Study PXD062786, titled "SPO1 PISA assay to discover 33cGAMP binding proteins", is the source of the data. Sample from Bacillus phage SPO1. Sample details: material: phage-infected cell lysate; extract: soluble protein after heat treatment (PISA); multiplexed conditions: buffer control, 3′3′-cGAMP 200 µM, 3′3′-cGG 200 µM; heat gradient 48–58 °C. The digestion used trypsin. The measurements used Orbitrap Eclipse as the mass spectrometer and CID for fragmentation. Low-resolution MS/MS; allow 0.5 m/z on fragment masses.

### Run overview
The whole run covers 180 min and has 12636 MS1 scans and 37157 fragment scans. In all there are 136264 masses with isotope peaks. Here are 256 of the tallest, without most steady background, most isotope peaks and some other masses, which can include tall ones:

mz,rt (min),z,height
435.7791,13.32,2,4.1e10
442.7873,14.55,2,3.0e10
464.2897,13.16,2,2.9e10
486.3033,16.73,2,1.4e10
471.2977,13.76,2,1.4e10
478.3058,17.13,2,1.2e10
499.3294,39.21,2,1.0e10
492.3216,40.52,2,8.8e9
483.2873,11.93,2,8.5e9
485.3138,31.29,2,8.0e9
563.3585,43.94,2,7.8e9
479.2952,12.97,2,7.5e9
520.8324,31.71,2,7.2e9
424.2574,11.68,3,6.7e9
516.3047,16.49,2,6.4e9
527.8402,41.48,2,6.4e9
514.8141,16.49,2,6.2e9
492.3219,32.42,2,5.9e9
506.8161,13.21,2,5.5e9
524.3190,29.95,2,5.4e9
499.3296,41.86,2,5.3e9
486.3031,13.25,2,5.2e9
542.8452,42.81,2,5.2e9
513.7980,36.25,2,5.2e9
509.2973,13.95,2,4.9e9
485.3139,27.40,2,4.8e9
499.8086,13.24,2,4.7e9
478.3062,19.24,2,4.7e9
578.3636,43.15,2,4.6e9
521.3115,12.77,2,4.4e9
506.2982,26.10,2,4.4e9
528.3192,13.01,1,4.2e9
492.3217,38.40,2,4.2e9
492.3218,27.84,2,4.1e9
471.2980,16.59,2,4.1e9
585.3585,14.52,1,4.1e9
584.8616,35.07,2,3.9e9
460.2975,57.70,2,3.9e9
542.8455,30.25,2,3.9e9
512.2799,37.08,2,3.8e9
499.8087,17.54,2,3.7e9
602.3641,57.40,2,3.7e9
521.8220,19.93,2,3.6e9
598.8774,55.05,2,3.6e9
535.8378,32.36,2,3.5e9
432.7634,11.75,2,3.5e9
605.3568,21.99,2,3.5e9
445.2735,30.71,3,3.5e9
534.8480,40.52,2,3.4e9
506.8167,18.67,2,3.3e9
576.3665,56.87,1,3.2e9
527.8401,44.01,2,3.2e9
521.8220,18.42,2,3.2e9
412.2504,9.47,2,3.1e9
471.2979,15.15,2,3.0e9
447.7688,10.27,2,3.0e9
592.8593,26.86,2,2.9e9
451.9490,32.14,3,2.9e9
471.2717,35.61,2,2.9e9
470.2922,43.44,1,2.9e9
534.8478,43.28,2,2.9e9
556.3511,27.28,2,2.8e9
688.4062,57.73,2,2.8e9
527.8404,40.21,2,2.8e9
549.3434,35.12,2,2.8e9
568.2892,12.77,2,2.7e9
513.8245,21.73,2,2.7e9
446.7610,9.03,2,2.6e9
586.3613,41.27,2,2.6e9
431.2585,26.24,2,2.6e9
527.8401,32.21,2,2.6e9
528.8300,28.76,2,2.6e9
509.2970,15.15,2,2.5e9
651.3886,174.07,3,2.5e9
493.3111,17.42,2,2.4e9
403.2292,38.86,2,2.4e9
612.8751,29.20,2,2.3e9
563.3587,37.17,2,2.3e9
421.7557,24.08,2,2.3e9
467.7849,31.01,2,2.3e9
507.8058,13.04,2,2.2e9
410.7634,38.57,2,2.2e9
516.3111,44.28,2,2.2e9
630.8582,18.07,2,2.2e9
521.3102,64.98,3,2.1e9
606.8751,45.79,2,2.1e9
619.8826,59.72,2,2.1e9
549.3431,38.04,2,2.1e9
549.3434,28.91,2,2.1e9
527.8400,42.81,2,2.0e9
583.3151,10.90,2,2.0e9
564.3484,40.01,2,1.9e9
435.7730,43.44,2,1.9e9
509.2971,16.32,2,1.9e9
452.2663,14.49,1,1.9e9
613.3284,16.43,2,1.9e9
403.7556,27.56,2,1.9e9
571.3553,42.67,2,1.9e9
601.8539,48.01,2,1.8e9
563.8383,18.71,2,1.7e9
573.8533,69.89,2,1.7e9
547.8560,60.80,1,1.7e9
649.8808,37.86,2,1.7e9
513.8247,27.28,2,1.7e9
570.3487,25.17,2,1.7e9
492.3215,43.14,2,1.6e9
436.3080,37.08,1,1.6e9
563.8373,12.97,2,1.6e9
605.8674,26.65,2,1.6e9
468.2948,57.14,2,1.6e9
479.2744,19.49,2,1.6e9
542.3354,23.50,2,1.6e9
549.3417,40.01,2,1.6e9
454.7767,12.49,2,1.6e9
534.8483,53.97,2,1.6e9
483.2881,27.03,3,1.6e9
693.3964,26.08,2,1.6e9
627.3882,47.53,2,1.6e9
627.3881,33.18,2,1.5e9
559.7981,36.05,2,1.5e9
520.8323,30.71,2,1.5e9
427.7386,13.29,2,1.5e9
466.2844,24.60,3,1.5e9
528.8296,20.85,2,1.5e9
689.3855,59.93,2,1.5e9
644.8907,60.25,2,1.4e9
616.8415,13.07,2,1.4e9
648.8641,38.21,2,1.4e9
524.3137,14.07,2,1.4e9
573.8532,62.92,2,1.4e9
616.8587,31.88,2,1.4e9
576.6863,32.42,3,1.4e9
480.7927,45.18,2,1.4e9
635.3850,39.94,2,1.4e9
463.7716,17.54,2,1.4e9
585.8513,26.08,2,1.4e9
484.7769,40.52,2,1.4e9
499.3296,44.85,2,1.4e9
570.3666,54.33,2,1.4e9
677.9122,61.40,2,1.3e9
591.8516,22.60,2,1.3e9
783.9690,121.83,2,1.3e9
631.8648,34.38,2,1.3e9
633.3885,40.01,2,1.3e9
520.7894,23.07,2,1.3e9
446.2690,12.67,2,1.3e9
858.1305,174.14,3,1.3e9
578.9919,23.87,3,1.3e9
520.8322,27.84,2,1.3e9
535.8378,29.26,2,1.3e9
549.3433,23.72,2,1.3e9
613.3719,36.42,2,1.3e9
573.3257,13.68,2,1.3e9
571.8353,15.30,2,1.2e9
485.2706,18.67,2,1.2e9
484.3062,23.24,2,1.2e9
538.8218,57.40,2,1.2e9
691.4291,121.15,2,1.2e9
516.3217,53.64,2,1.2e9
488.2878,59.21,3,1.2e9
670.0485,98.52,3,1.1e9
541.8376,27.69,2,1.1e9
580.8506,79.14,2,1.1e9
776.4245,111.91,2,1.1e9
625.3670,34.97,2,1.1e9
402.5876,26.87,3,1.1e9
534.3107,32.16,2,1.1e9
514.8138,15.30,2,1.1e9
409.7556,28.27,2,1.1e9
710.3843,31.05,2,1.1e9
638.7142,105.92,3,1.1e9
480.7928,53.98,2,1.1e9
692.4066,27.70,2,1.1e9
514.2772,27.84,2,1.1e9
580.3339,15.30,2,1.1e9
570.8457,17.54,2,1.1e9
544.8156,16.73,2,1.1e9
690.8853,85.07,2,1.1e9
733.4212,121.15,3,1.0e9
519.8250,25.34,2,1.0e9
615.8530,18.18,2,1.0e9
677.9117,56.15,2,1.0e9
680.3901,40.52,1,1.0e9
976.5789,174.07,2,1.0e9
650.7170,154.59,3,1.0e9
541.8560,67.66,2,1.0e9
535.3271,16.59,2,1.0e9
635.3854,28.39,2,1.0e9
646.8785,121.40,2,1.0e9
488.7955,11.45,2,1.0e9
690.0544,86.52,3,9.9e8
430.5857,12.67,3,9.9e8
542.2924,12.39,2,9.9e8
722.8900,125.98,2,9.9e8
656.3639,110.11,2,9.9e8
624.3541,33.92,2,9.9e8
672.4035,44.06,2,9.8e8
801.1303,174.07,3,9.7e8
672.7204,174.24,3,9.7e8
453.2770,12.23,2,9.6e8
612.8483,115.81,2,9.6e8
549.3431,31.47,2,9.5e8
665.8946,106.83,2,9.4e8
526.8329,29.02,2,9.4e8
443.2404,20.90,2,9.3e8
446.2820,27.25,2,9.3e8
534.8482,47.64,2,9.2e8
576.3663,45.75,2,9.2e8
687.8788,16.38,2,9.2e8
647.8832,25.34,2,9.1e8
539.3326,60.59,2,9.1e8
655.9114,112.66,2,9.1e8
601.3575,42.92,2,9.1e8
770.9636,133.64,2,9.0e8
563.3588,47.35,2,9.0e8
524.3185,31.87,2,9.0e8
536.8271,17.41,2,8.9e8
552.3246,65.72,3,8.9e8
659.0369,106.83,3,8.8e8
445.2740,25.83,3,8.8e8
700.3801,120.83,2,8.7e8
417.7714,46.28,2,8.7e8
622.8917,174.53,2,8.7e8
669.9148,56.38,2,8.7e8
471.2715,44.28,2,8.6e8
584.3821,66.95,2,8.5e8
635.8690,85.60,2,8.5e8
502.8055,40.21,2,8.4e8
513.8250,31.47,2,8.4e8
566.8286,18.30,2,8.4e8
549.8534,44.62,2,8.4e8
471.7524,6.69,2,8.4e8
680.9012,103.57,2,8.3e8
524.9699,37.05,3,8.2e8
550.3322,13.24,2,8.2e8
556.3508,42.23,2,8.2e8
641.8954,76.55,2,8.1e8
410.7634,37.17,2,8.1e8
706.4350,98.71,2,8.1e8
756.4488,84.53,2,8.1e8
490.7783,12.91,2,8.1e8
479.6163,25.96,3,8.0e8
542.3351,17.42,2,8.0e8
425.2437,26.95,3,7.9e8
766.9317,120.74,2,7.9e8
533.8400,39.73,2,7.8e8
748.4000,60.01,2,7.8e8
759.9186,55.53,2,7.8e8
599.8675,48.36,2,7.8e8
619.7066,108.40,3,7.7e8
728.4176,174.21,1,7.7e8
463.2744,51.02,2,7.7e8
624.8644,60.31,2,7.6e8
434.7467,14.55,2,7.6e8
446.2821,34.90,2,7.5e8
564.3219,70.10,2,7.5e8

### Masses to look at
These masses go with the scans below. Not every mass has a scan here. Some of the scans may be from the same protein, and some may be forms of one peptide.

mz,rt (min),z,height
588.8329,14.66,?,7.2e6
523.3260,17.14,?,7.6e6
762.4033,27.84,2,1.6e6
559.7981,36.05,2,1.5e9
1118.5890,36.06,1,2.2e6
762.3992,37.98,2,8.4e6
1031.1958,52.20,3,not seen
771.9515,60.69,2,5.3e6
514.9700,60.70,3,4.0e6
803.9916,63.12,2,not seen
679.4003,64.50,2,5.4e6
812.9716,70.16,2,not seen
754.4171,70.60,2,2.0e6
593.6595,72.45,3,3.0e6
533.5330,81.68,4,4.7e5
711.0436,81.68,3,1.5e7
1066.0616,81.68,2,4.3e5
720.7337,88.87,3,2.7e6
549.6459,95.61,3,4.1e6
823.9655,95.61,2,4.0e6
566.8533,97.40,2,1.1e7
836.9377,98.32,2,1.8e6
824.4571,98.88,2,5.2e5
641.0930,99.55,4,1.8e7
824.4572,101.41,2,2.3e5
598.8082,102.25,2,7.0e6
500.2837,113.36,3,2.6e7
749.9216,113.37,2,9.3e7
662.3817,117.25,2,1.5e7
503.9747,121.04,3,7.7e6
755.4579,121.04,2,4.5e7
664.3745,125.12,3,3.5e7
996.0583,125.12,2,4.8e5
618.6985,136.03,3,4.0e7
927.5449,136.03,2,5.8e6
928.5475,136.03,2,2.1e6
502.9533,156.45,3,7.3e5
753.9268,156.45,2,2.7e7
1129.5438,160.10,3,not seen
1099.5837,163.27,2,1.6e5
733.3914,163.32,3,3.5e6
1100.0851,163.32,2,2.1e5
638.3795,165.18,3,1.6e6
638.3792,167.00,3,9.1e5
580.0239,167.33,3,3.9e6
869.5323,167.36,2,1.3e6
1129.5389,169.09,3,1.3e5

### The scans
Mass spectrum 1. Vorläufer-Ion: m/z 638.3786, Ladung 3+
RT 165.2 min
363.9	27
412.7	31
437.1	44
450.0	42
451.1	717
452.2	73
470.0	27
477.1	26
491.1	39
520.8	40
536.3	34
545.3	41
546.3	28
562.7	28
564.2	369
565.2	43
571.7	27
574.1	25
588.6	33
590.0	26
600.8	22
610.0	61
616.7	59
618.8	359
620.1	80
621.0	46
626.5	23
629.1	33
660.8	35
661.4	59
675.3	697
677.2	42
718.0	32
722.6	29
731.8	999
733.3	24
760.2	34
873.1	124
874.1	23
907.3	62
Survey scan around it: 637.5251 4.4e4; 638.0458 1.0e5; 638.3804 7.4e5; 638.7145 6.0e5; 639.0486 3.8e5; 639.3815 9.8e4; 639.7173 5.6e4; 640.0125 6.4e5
Interpreted peaks: 451.1 = y(1), 564.2 = y(2), 677.2 = y(3), 760.2 = b(4), 873.1 = b(5), 437.1 = b(5) 2+, 618.8 = b(8) 2+, 675.3 = b(9) 2+, 731.8 = b(10) 2+, 629.1 = b(3)-H2O, 452.2 = y(1) isotope, 565.2 = y(2) isotope, 874.1 = b(5) isotope
Likeliest peptide: (+304.21)-QVDIITDM(+15.99)LIK(+304.21), probability 99%

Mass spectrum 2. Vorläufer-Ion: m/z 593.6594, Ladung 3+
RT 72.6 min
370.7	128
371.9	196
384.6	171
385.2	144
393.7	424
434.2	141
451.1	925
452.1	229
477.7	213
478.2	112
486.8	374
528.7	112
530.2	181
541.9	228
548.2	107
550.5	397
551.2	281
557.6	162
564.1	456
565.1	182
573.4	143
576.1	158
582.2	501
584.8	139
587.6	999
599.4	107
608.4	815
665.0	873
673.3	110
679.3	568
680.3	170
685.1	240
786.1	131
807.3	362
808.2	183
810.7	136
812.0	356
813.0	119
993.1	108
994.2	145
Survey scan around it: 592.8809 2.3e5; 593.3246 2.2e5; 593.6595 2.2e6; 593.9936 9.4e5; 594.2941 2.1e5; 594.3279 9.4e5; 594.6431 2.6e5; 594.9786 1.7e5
Interpreted peaks: 451.1 = y(1), 564.1 = y(2), 679.3 = y(3), 807.3 = y(4), 673.3 = y(8) 2+, 434.2 = b(1), 685.1 = b(3), 786.1 = b(4), 393.7 = b(4) 2+, 486.8 = b(5) 2+, 550.5 = b(6) 2+, 608.4 = b(7) 2+, 665.0 = b(8) 2+, 530.2 = b(2)-H2O, 384.6 = b(4)-H2O 2+, 477.7 = b(5)-H2O 2+, 548.2 = b(2) or y(6) 2+, 587.6 = prec-H2O 3+, 452.1 = y(1) isotope, 565.1 = y(2) isotope, 680.3 = y(3) isotope, 808.2 = y(4) isotope
Likeliest peptide: (+304.21)-ENHTWQDIK(+304.21), probability 99%

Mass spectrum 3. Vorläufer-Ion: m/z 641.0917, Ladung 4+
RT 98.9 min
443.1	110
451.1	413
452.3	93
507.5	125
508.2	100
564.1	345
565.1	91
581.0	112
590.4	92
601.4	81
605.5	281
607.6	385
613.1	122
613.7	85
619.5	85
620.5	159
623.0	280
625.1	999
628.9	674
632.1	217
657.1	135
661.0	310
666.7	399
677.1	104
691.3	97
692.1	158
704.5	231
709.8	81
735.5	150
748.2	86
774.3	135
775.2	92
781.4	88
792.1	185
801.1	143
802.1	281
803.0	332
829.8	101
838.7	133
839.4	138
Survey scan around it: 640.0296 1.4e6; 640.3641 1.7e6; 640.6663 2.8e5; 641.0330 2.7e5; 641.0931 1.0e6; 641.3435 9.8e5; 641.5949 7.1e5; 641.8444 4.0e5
Interpreted peaks: 451.1 = y(1), 564.1 = y(2), 677.1 = y(3), 792.1 = y(4), 709.8 = y(9) 2+, 838.7 = y(11) 2+, 661.0 = b(3), 748.2 = b(4), 443.1 = b(5) 2+, 507.5 = b(6) 2+, 666.7 = b(14) 3+, 628.9 = b(8) 2+ or b(13) 3+, 774.3 = y(10) 2+ or y(4)-H2O, 452.3 = y(1) isotope, 565.1 = y(2) isotope
Likeliest peptide: (+304.21)-LNESHEELQM(+15.99)THDLLK(+304.21), probability 99%

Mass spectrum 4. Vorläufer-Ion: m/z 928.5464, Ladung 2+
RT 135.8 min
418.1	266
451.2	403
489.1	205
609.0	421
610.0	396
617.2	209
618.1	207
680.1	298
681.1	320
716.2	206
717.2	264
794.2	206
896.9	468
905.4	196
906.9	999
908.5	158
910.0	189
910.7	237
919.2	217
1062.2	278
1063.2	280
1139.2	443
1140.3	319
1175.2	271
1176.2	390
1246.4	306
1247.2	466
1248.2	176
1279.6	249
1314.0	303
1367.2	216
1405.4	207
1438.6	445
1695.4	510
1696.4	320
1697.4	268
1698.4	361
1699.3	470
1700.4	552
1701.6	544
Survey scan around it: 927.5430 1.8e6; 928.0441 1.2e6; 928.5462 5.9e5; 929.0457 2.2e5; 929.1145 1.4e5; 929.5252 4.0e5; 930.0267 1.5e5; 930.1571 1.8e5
Interpreted peaks: 451.2 = y(1), 609.0 = y(3), 680.1 = y(4), 418.1 = b(1), 489.1 = b(2), 617.2 = b(3), 716.2 = b(4), 905.4 = y(6)-NH3, 919.2 = prec-NH3 2+
Likeliest peptide: (+304.21)-LAQVSEEIAGTK(+304.21) via the M+2 peak, probability 85% or (+304.21)-LAQ(+0.98)VSEEIAGTK(+304.21) via the M+1 peak, probability 10%

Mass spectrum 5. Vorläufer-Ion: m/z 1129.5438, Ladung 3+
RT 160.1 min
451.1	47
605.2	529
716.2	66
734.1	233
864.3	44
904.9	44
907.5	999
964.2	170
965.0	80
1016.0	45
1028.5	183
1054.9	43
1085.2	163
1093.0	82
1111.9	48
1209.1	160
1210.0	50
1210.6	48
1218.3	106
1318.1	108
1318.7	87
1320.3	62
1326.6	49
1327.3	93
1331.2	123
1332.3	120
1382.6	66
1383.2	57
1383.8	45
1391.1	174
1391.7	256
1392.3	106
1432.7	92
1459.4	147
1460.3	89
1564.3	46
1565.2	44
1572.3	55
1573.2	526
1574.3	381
Interpreted peaks: 451.1 = y(1), 605.2 = y(3), 734.1 = y(4), 907.5 = y(13) 2+, 964.2 = y(14) 2+, 1028.5 = y(15) 2+, 1085.2 = y(16) 2+, 1432.7 = y(22) 2+, 1218.3 = b(7), 1331.2 = b(8), 1459.4 = b(9), 1573.2 = b(10), 1327.3 = b(19) 2+, 1391.7 = b(20) 2+, 716.2 = y(4)-H2O, 1318.1 = y(20) 2+ or b(19)-H2O 2+, 1332.3 = b(8) isotope, 1460.3 = b(9) isotope, 1574.3 = b(10) isotope
Likeliest peptide: (+304.21)-W(+31.99)DNDSTYIQNPPFFEEM(+15.99)SVEPGK(+304.21), probability 35%

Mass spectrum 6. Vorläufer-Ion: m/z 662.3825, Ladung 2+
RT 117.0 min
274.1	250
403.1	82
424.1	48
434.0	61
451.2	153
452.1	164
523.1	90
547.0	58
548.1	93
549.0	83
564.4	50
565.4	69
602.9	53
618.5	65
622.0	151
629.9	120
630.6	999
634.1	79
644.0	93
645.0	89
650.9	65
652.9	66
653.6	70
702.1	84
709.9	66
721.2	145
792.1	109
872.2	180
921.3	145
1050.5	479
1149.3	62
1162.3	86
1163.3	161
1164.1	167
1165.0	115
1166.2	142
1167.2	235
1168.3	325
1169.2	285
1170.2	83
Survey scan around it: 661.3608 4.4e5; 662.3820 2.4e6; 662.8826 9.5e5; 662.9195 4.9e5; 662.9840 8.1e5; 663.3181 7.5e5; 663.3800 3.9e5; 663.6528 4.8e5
Interpreted peaks: 274.1 = y(2), 403.1 = y(3), 702.1 = y(6), 872.2 = y(8), 452.1 = b(1), 523.1 = b(2), 622.0 = b(3), 721.2 = b(4), 921.3 = b(6), 1050.5 = b(7), 424.1 = a(1)
Likeliest peptide: (+304.21)-FAVVAEEVR, probability 99%

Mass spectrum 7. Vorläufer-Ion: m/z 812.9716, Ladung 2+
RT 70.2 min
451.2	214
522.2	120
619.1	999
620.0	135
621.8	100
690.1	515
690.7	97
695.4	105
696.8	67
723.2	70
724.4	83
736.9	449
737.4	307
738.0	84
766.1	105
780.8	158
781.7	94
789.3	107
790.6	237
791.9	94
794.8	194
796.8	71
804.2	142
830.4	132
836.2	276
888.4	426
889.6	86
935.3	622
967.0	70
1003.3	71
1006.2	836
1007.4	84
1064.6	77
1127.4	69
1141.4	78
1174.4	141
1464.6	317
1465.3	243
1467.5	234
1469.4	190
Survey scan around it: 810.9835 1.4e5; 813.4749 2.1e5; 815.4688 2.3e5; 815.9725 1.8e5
Interpreted peaks: 451.2 = y(1), 522.2 = y(2), 619.1 = y(3), 690.1 = y(4), 789.3 = y(5), 888.4 = y(6), 1003.3 = y(7), 736.9 = b(4), 836.2 = b(5), 935.3 = b(6), 1006.2 = b(7), 1174.4 = b(9), 620.0 = y(3) isotope, 889.6 = y(6) isotope, 1007.4 = b(7) isotope
Likeliest peptide: (+304.21)-STEDVVAPAK(+304.21), probability 99%

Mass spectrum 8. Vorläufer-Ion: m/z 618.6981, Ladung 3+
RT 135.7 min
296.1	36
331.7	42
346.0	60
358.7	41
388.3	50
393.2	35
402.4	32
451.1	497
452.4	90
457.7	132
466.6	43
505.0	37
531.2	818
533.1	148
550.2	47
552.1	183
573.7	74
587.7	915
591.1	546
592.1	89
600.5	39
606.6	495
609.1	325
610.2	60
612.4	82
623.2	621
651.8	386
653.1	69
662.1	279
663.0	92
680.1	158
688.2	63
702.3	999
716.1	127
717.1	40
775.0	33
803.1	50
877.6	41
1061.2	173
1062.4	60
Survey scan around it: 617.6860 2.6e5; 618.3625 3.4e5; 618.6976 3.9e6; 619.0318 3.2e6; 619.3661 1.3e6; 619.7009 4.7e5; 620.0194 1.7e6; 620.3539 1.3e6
Interpreted peaks: 451.1 = y(1), 552.1 = y(2), 609.1 = y(3), 680.1 = y(4), 716.1 = b(4), 803.1 = b(5), 466.6 = b(6) 2+, 1061.2 = b(7), 531.2 = b(7) 2+, 587.7 = b(8) 2+, 623.2 = b(9) 2+, 651.8 = b(10) 2+, 702.3 = b(11) 2+, 591.1 = y(3)-H2O, 662.1 = y(4)-H2O, 457.7 = b(6)-H2O 2+, 688.2 = a(4), 612.4 = prec-H2O 3+, 592.1 = y(3)-H2O isotope, 610.2 = y(3) isotope, 663.0 = y(4)-H2O isotope, 717.1 = b(4) isotope, 1062.4 = b(7) isotope
Likeliest peptide: (+304.21)-LAQVSEEIAGTK(+304.21), probability 99%

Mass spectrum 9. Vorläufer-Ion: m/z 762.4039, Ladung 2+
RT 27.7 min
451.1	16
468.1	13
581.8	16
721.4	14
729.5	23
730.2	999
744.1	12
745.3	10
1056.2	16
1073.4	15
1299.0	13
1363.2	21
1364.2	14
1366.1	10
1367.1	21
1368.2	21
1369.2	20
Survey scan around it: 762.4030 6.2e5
Interpreted peaks: 451.1 = y(1), 468.1 = b(1), 1073.4 = b(6)
Likeliest peptide: (+304.21)-YNSM(+15.99)QEK(+304.21), probability 55%

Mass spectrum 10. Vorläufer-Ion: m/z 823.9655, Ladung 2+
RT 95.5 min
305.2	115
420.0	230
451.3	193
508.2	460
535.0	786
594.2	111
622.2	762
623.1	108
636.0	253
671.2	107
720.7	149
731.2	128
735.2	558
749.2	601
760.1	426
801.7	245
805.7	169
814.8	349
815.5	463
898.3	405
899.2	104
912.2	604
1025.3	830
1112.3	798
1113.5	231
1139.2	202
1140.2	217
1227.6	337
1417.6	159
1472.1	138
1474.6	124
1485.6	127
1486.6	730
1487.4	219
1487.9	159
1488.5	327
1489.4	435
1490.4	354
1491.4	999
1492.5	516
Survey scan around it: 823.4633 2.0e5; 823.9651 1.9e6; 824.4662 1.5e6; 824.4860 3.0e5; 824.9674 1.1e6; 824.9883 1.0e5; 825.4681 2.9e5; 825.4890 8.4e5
Interpreted peaks: 451.3 = y(1), 508.2 = y(2), 622.2 = y(3), 735.2 = y(4), 898.3 = y(5), 1112.3 = y(7), 1227.6 = y(8), 420.0 = b(1), 535.0 = b(2), 636.0 = b(3), 749.2 = b(4), 912.2 = b(5), 1025.3 = b(6), 731.2 = b(4)-H2O, 814.8 = prec-H2O 2+, 623.1 = y(3) isotope, 899.2 = y(5) isotope, 1113.5 = y(7) isotope
Likeliest peptide: (+304.21)-DDTLYINGK(+304.21), probability 99%

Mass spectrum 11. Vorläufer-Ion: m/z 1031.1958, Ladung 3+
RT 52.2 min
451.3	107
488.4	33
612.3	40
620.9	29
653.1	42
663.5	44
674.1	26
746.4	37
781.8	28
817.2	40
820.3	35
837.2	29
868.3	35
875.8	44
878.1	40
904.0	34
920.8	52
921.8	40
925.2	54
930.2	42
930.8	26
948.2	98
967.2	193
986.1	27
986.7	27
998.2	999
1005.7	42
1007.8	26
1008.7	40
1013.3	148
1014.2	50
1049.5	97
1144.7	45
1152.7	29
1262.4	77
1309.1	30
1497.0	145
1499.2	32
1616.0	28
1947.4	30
Interpreted peaks: none made
Likeliest peptide: none found

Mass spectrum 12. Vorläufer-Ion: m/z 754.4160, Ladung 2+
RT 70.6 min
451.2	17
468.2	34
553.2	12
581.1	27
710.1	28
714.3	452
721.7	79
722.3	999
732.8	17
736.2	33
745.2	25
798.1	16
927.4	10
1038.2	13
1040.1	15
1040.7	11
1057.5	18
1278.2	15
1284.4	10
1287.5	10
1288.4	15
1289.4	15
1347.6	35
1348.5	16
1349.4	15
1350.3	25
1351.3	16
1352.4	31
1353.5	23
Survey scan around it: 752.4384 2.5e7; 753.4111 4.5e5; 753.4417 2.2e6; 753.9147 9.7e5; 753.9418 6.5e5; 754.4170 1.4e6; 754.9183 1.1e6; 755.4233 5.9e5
Interpreted peaks: 468.2 = b(1), 581.1 = b(2), 745.2 = prec-H2O 2+
Likeliest peptide: (+304.21)-YIEAM(+15.99)EK(+304.21), probability 90%

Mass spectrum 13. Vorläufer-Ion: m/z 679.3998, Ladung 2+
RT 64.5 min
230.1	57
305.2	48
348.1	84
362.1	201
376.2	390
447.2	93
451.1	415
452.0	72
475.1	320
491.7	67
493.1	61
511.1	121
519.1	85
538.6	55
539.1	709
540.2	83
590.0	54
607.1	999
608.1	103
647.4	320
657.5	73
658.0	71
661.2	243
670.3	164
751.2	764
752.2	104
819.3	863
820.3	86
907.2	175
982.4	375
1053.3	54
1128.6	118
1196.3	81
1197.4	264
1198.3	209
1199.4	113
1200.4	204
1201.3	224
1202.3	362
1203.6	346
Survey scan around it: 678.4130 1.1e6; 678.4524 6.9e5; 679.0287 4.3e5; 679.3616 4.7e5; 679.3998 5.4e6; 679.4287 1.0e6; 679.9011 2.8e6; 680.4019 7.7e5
Interpreted peaks: 451.1 = y(1), 607.1 = y(3), 362.1 = y(4) 2+, 819.3 = y(5), 982.4 = y(6), 491.7 = y(6) 2+, 376.2 = b(1), 539.1 = b(2), 751.2 = b(4), 907.2 = b(6), 348.1 = a(1), 511.1 = a(2), 670.3 = prec-H2O 2+, 452.0 = y(1) isotope, 540.2 = b(2) isotope, 752.2 = b(4) isotope, 820.3 = y(5) isotope
Likeliest peptide: (+304.21)-AYPN(+0.98)GVK(+304.21), probability 98%

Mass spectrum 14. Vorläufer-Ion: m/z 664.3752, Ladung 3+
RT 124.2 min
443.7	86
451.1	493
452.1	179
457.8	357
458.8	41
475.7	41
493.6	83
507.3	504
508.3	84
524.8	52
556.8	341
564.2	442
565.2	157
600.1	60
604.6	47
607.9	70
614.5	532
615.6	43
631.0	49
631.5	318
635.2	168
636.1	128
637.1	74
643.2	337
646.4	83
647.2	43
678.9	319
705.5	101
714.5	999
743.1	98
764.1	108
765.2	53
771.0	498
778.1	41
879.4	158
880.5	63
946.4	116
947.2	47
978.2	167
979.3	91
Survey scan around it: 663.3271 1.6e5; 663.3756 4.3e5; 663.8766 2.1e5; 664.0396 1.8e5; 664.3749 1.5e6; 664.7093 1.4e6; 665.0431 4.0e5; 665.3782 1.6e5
Interpreted peaks: 451.1 = y(1), 564.2 = y(2), 635.2 = y(3), 764.1 = y(4), 879.4 = y(5), 978.2 = y(6), 607.9 = y(8) 2+, 457.8 = b(5) 2+, 507.3 = b(6) 2+, 556.8 = b(7) 2+, 614.5 = b(8) 2+, 678.9 = b(9) 2+, 714.5 = b(10) 2+, 771.0 = b(11) 2+, 452.1 = y(1) isotope, 565.2 = y(2) isotope, 765.2 = y(4) isotope, 880.5 = y(5) isotope, 979.3 = y(6) isotope
Likeliest peptide: (+304.21)-PM(+15.99)VEHVVDEALK(+304.21), probability 90%

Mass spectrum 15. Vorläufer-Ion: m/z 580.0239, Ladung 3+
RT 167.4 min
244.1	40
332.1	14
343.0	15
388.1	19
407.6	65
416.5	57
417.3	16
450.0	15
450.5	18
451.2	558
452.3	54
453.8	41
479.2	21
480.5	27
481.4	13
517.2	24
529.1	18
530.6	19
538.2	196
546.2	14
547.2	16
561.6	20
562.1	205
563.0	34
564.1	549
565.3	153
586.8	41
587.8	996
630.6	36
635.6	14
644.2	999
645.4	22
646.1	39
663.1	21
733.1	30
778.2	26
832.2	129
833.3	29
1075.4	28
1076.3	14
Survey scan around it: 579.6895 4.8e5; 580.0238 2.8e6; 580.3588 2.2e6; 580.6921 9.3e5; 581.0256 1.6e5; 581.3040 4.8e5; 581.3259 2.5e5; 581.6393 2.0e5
Interpreted peaks: 451.2 = y(1), 564.1 = y(2), 663.1 = y(3), 778.2 = y(4), 453.8 = y(5) 2+, 517.2 = b(2), 646.1 = b(3), 733.1 = b(4), 832.2 = b(5), 416.5 = b(5) 2+, 480.5 = b(6) 2+, 1075.4 = b(7), 538.2 = b(7) 2+, 587.8 = b(8) 2+, 644.2 = b(9) 2+, 407.6 = b(5)-H2O 2+, 452.3 = y(1) isotope, 833.3 = b(5) isotope, 1076.3 = b(7) isotope
Likeliest peptide: (+304.21)-LVESVQDVLK(+304.21), probability 99%

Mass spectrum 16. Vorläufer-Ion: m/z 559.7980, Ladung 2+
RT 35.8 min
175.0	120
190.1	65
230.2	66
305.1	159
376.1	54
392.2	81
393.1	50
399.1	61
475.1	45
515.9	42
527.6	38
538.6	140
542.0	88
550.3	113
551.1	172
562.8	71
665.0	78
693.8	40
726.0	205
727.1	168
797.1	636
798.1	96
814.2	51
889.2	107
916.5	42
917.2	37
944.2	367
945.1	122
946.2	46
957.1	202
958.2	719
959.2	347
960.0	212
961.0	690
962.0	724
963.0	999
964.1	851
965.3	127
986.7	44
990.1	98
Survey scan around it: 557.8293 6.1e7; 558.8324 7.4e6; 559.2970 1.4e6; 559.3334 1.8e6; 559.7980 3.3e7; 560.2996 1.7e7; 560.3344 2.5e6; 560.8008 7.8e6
Interpreted peaks: 175.0 = y(1), 392.2 = b(1), 726.0 = b(4), 797.1 = b(5), 944.2 = b(6), 376.1 = y(3)-NH3, 550.3 = prec-H2O 2+, 798.1 = b(5) isotope, 945.1 = b(6) isotope
Likeliest peptide: (+304.21)-SGNYAFR, probability 95%

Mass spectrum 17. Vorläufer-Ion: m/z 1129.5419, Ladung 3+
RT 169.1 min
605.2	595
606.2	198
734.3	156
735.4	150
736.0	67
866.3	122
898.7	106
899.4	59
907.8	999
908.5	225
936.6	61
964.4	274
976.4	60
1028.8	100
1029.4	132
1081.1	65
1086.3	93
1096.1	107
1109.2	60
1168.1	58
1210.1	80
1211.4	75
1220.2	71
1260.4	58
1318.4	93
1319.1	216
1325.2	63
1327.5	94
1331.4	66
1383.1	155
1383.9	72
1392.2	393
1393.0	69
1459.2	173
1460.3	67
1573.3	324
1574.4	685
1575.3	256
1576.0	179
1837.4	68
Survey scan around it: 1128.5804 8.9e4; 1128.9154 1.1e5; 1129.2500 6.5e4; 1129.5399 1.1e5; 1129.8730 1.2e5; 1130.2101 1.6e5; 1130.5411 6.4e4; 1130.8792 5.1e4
Interpreted peaks: 605.2 = y(3), 734.3 = y(4), 1325.2 = y(9), 907.8 = y(13) 2+, 964.4 = y(14) 2+, 1028.8 = y(15) 2+, 1260.4 = y(19) 2+, 1331.4 = b(8), 1573.3 = b(10), 1096.1 = b(15) 2+, 1327.5 = b(19) 2+, 898.7 = y(13)-NH3 2+ or y(13)-H2O 2+, 1383.1 = b(20)-NH3 2+ or b(20)-H2O 2+, 1459.2 = b(9) or b(22)-H2O 2+, 606.2 = y(3) isotope
Likeliest peptide: (+304.21)-W(+31.99)DNDSTYIQNPPFFEEM(+15.99)SVEPGK(+304.21), probability 30%

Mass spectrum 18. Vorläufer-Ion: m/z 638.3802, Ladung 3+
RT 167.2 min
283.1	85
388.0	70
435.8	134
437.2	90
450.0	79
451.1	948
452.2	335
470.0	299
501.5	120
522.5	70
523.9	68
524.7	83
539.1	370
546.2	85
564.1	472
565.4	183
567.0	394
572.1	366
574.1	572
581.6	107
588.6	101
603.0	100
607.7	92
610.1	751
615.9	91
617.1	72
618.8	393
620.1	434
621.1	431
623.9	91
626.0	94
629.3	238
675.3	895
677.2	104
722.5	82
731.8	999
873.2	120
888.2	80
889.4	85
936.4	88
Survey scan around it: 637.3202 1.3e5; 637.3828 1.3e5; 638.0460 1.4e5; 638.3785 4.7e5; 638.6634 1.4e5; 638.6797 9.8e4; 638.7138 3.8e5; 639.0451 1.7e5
Same precursor as scan 1, but 2 min later. Shared peaks include that scan's b(5), b(5) 2+, b(8) 2+, b(9) 2+, b(10) 2+, y(1), y(2) and y(3).
Interpreted peaks: 451.1 = y(1), 564.1 = y(2), 677.2 = y(3), 470.0 = y(5) 2+, 873.2 = b(5), 437.2 = b(5) 2+, 618.8 = b(8) 2+, 675.3 = b(9) 2+, 731.8 = b(10) 2+, 546.2 = y(2)-H2O, 452.2 = y(1) isotope
Likeliest peptide: (+304.21)-QVDIITDM(+15.99)LIK(+304.21), probability 98%

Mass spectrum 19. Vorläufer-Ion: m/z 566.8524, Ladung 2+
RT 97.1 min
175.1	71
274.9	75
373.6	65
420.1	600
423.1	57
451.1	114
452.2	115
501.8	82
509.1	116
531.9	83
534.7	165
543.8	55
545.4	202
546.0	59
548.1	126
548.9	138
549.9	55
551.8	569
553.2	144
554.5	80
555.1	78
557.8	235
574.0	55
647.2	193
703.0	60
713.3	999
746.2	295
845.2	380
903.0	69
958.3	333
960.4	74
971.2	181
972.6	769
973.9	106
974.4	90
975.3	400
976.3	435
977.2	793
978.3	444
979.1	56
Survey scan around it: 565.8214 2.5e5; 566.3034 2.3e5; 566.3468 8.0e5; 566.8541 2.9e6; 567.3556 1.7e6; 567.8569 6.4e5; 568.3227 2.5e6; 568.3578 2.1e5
Interpreted peaks: 175.1 = y(1), 713.3 = y(6), 420.1 = b(1), 647.2 = b(3), 746.2 = b(4), 845.2 = b(5), 958.3 = b(6), 557.8 = prec-H2O 2+
Likeliest peptide: (+304.21)-DLNVVIR, probability 95%

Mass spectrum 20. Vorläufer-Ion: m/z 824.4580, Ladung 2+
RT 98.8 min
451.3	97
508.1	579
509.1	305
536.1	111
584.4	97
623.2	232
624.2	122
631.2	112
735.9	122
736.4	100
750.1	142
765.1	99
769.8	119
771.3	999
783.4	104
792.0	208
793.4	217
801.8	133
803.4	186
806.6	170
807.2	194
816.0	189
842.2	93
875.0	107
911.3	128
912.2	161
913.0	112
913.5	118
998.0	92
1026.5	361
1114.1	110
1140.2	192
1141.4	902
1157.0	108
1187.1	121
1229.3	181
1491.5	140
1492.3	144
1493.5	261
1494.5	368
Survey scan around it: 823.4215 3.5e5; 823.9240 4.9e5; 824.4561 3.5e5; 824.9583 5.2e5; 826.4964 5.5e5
Interpreted peaks: none made
Likeliest peptide: no confident match

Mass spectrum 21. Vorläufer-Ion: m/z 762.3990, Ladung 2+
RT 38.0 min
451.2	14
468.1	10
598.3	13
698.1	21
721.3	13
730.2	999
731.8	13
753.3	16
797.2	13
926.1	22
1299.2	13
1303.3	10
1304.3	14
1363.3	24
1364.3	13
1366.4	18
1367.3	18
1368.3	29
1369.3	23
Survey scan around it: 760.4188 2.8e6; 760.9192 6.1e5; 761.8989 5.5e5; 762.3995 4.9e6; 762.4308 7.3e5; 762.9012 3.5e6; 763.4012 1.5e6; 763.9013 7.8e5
Interpreted peaks: 451.2 = y(1), 598.3 = y(2), 468.1 = b(1), 698.1 = b(3), 926.1 = b(5)
Likeliest peptide: (+304.21)-M(+31.99)TEVEM(+15.99)K(+304.21), probability 40%

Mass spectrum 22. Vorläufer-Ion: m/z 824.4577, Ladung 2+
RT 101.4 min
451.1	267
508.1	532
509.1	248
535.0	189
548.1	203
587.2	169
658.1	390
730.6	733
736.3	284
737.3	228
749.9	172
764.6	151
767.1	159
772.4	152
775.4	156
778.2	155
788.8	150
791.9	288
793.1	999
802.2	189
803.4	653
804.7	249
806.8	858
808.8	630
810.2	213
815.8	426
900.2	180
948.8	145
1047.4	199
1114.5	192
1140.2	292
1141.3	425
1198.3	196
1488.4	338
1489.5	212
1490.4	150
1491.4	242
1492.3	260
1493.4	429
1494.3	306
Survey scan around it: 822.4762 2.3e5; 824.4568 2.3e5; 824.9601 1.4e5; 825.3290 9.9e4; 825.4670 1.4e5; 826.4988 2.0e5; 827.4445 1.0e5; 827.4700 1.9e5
Interpreted peaks: none made
Likeliest peptide: unassigned

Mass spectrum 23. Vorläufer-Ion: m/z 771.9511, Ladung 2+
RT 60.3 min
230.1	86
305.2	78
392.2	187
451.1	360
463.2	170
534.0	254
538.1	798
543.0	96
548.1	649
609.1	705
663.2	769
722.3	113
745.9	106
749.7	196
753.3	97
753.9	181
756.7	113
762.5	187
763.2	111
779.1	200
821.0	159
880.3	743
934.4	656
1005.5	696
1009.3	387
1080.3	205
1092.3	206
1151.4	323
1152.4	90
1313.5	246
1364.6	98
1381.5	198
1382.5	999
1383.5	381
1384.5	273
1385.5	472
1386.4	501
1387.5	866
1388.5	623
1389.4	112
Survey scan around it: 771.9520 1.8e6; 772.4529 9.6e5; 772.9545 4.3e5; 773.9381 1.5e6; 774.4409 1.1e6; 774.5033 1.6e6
Interpreted peaks: 451.1 = y(1), 538.1 = y(2), 609.1 = y(3), 722.3 = y(4), 779.1 = y(5), 880.3 = y(6), 1009.3 = y(7), 1080.3 = y(8), 1151.4 = y(9), 392.2 = b(1), 463.2 = b(2), 534.0 = b(3), 663.2 = b(4), 821.0 = b(6), 934.4 = b(7), 1092.3 = b(9), 762.5 = prec-H2O 2+, 1152.4 = y(9) isotope
Likeliest peptide: (+304.21)-SAAETGLASK(+304.21), probability 99%

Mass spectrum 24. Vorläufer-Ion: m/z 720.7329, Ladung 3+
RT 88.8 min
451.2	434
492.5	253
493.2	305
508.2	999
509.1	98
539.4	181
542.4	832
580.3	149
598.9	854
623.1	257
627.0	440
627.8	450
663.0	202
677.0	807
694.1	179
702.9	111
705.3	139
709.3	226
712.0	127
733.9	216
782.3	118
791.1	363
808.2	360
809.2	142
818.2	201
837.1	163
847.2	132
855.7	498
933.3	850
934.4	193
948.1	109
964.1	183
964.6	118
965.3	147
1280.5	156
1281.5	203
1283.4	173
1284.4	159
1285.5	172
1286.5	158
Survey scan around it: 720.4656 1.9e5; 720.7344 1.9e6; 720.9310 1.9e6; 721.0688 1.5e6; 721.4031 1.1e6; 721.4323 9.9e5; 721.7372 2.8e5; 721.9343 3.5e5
Interpreted peaks: 451.2 = y(1), 580.3 = y(2), 694.1 = y(3), 808.2 = y(4), 964.1 = y(6), 539.4 = y(7) 2+, 493.2 = b(7) 2+, 542.4 = b(8) 2+, 598.9 = b(9) 2+, 627.8 = b(10) 2+, 677.0 = b(11) 2+, 733.9 = b(12) 2+, 791.1 = b(13) 2+, 855.7 = b(14) 2+, 809.2 = y(4) isotope
Likeliest peptide: (+304.21)-AHVEAGDVLGVNNEK(+304.21), probability 99%

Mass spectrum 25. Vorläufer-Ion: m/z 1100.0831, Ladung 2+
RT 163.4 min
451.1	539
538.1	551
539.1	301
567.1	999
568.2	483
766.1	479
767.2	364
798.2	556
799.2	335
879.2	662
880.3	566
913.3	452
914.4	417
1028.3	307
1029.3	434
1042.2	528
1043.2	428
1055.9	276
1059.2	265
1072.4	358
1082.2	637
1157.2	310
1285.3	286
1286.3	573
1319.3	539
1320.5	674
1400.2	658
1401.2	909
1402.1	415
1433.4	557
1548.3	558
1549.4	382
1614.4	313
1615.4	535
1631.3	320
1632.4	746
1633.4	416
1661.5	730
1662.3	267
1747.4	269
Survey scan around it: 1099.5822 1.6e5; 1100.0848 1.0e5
Interpreted peaks: 451.1 = y(1), 538.1 = y(2), 798.2 = y(4), 913.3 = y(5), 1028.3 = y(6), 1319.3 = y(8), 567.1 = b(2), 766.1 = b(4), 879.2 = b(5), 1042.2 = b(6), 1285.3 = b(8), 1400.2 = b(9), 1747.4 = b(12), 568.2 = b(2) isotope, 799.2 = y(4) isotope, 1043.2 = b(6) isotope
Likeliest peptide: (+304.21)-FDQALYQDDFISK(+304.21) via the M+1 peak, probability 95%

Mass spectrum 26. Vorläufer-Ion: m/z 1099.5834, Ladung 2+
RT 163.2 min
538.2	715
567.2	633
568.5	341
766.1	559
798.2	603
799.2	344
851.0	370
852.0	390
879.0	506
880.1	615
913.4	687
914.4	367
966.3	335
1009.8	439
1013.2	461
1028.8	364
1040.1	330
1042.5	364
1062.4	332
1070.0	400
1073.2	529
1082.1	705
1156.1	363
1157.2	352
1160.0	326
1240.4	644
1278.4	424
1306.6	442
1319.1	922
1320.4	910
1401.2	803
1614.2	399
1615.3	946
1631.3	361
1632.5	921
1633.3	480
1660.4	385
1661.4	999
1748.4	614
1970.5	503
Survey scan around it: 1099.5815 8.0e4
Interpreted peaks: 538.2 = y(2), 798.2 = y(4), 913.4 = y(5), 1156.1 = y(7), 567.2 = b(2), 766.1 = b(4), 1042.5 = b(6), 799.2 = y(4) isotope, 914.4 = y(5) isotope
Likeliest peptide: (+304.21)-FDQALYQDDFISK(+304.21), probability 99%

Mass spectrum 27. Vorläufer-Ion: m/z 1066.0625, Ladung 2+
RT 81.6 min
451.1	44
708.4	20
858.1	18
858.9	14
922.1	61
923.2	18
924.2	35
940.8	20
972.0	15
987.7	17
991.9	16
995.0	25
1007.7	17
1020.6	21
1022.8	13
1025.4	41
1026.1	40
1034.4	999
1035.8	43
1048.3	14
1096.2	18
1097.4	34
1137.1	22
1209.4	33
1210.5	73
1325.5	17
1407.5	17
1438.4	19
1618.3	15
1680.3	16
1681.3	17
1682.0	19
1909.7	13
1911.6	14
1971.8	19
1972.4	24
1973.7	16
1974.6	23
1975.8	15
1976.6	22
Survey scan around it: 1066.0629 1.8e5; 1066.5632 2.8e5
Interpreted peaks: 451.1 = y(1), 708.4 = y(3), 924.2 = y(5), 1209.4 = y(8), 922.1 = b(5), 923.2 = b(5) isotope
Likeliest peptide: (+304.21)-M(+15.99)NQIDITASEEQK(+304.21), probability 90%

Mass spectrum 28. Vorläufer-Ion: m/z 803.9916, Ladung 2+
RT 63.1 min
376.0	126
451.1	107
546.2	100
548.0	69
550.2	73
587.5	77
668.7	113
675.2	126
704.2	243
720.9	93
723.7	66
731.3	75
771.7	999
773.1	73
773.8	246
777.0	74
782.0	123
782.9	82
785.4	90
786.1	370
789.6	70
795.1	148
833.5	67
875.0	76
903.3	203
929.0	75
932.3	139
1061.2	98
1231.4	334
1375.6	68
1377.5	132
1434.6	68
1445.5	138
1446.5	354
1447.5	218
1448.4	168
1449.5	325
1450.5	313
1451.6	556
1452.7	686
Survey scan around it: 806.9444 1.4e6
Interpreted peaks: 451.1 = y(1), 548.0 = y(2), 704.2 = y(3), 833.5 = y(4), 932.3 = y(5), 1061.2 = y(6), 587.5 = y(7) 2+, 1231.4 = y(8), 376.0 = b(1), 546.2 = b(3), 675.2 = b(4), 903.3 = b(6), 795.1 = prec-H2O 2+
Likeliest peptide: (+304.21)-AGIEVERPK(+304.21), probability 99%

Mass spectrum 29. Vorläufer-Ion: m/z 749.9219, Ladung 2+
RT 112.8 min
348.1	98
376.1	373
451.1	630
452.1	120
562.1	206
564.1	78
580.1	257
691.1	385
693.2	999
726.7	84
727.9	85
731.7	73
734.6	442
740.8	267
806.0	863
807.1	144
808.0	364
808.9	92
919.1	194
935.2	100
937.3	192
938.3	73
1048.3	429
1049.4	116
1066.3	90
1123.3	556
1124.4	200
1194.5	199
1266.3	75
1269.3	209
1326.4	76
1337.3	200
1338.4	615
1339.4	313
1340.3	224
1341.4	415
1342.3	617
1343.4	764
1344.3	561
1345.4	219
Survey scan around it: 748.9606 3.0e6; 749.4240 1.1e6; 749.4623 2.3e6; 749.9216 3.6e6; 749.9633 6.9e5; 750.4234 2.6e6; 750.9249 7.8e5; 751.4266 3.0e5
Interpreted peaks: 451.1 = y(1), 580.1 = y(2), 693.2 = y(3), 808.0 = y(4), 937.3 = y(5), 1123.3 = y(6), 376.1 = b(1), 562.1 = b(2), 691.1 = b(3), 806.0 = b(4), 919.1 = b(5), 1048.3 = b(6), 348.1 = a(1), 740.8 = prec-H2O 2+, 452.1 = y(1) isotope, 807.1 = b(4) isotope, 808.9 = y(4) isotope, 938.3 = y(5) isotope, 1049.4 = b(6) isotope, 1124.4 = y(6) isotope
Likeliest peptide: (+304.21)-AWEDLEK(+304.21), probability 99%

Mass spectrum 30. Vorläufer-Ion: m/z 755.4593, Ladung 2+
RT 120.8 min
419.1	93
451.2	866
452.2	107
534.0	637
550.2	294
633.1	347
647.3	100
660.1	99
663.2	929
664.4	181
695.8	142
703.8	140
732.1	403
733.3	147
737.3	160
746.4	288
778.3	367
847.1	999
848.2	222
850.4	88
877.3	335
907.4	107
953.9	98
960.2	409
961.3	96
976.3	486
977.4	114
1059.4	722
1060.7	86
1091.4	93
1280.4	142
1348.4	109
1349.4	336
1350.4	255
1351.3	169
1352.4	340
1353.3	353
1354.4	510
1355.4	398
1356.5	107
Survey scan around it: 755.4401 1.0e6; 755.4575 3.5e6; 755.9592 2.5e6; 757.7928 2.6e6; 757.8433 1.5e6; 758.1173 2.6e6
Interpreted peaks: 451.2 = y(1), 550.2 = y(2), 663.2 = y(3), 778.3 = y(4), 877.3 = y(5), 976.3 = y(6), 1091.4 = y(7), 419.1 = b(1), 534.0 = b(2), 633.1 = b(3), 732.1 = b(4), 847.1 = b(5), 960.2 = b(6), 1059.4 = b(7), 746.4 = prec-H2O 2+, 452.2 = y(1) isotope, 664.4 = y(3) isotope, 733.3 = b(4) isotope, 848.2 = b(5) isotope, 961.3 = b(6) isotope, 977.4 = y(6) isotope
Likeliest peptide: (+304.21)-NDVVDLVK(+304.21), probability 99%

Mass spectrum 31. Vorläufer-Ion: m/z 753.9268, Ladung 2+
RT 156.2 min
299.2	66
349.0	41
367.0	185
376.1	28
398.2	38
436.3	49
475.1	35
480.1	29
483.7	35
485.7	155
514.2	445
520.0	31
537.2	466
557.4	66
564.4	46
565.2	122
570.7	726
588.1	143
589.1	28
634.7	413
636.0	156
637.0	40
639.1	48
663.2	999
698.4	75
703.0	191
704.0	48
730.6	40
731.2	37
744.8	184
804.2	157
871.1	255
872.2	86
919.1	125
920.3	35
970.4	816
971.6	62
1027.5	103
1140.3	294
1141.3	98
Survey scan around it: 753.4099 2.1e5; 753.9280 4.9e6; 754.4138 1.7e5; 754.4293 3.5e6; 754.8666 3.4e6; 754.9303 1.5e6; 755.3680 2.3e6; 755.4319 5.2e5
Interpreted peaks: 367.0 = y(3), 480.1 = y(4), 537.2 = y(5), 636.0 = y(6), 804.2 = y(8), 919.1 = y(9), 376.1 = b(1), 475.1 = b(2), 588.1 = b(3), 703.0 = b(4), 871.1 = b(6), 970.4 = b(7), 1027.5 = b(8), 1140.3 = b(9), 520.0 = y(5)-NH3, 744.8 = prec-H2O 2+, 589.1 = b(3) isotope, 637.0 = y(6) isotope, 704.0 = b(4) isotope, 872.2 = b(6) isotope, 1141.3 = b(9) isotope
Likeliest peptide: (+304.21)-AVIDPAVGLQGY, probability 99%

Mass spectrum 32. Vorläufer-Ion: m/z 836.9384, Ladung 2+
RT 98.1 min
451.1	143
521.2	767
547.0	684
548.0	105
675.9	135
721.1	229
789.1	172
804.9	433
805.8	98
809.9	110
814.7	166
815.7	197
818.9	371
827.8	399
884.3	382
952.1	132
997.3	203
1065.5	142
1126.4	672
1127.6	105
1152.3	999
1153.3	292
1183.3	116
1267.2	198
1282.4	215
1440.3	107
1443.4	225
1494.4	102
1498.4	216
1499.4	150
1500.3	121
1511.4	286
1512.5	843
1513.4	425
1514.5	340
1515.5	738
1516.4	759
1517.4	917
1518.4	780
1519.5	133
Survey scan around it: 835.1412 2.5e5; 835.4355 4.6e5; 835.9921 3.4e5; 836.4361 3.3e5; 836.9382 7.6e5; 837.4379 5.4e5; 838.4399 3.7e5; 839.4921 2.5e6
Interpreted peaks: 547.0 = y(5), 675.9 = y(6), 789.1 = y(7), 952.1 = y(8), 1065.5 = y(9), 1152.3 = y(10), 1267.2 = y(11), 521.2 = b(2), 721.1 = b(4), 884.3 = b(5), 997.3 = b(6), 1126.4 = b(7), 1183.3 = b(8), 1282.4 = b(9), 1498.4 = b(11), 827.8 = prec-H2O 2+, 548.0 = y(5) isotope, 1153.3 = y(10) isotope, 1499.4 = b(11) isotope
Likeliest peptide: (+304.21)-TDSLYIEGVSER, probability 99%

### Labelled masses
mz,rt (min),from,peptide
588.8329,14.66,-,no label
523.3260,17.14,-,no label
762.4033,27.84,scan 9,(+304.21)-YNSM(+15.99)QEK(+304.21) (uncertain)
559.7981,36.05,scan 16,(+304.21)-SGNYAFR
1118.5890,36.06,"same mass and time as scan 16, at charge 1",(+304.21)-SGNYAFR
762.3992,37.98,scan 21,(+304.21)-M(+31.99)TEVEM(+15.99)K(+304.21) (only a guess)
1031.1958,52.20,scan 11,no label
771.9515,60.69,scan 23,(+304.21)-SAAETGLASK(+304.21)
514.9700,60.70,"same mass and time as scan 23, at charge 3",(+304.21)-SAAETGLASK(+304.21)
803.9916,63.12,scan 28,(+304.21)-AGIEVERPK(+304.21)
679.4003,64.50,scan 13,(+304.21)-AYPN(+0.98)GVK(+304.21)
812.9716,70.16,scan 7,(+304.21)-STEDVVAPAK(+304.21)
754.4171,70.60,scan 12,(+304.21)-YIEAM(+15.99)EK(+304.21)
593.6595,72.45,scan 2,(+304.21)-ENHTWQDIK(+304.21)
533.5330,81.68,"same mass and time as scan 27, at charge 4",(+304.21)-M(+15.99)NQIDITASEEQK(+304.21)
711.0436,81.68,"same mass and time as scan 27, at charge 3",(+304.21)-M(+15.99)NQIDITASEEQK(+304.21)
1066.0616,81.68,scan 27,(+304.21)-M(+15.99)NQIDITASEEQK(+304.21)
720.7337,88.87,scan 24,(+304.21)-AHVEAGDVLGVNNEK(+304.21)
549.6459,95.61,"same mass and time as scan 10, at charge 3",(+304.21)-DDTLYINGK(+304.21)
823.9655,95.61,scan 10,(+304.21)-DDTLYINGK(+304.21)
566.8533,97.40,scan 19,(+304.21)-DLNVVIR
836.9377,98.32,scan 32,(+304.21)-TDSLYIEGVSER
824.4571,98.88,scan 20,no label
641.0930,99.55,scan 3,(+304.21)-LNESHEELQM(+15.99)THDLLK(+304.21)
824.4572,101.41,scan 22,no label
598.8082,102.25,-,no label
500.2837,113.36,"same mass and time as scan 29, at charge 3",(+304.21)-AWEDLEK(+304.21)
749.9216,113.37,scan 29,(+304.21)-AWEDLEK(+304.21)
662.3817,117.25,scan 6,(+304.21)-FAVVAEEVR
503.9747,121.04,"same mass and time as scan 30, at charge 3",(+304.21)-NDVVDLVK(+304.21)
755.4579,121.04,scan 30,(+304.21)-NDVVDLVK(+304.21)
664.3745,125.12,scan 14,(+304.21)-PM(+15.99)VEHVVDEALK(+304.21)
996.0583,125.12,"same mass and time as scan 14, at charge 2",(+304.21)-PM(+15.99)VEHVVDEALK(+304.21)
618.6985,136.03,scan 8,(+304.21)-LAQVSEEIAGTK(+304.21)
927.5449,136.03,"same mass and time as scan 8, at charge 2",(+304.21)-LAQVSEEIAGTK(+304.21)
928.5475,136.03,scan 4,(+304.21)-LAQVSEEIAGTK(+304.21) via the M+2 peak
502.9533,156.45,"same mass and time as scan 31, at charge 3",(+304.21)-AVIDPAVGLQGY
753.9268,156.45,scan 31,(+304.21)-AVIDPAVGLQGY
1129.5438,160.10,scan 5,(+304.21)-W(+31.99)DNDSTYIQNPPFFEEM(+15.99)SVEPGK(+304.21) (only a guess)
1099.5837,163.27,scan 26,(+304.21)-FDQALYQDDFISK(+304.21)
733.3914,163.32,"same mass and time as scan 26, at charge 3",(+304.21)-FDQALYQDDFISK(+304.21)
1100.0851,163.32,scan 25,(+304.21)-FDQALYQDDFISK(+304.21) via the M+1 peak
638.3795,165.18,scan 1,(+304.21)-QVDIITDM(+15.99)LIK(+304.21)
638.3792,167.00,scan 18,(+304.21)-QVDIITDM(+15.99)LIK(+304.21)
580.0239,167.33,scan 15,(+304.21)-LVESVQDVLK(+304.21)
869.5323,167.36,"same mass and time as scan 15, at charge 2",(+304.21)-LVESVQDVLK(+304.21)
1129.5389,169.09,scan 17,(+304.21)-W(+31.99)DNDSTYIQNPPFFEEM(+15.99)SVEPGK(+304.21) (only a guess)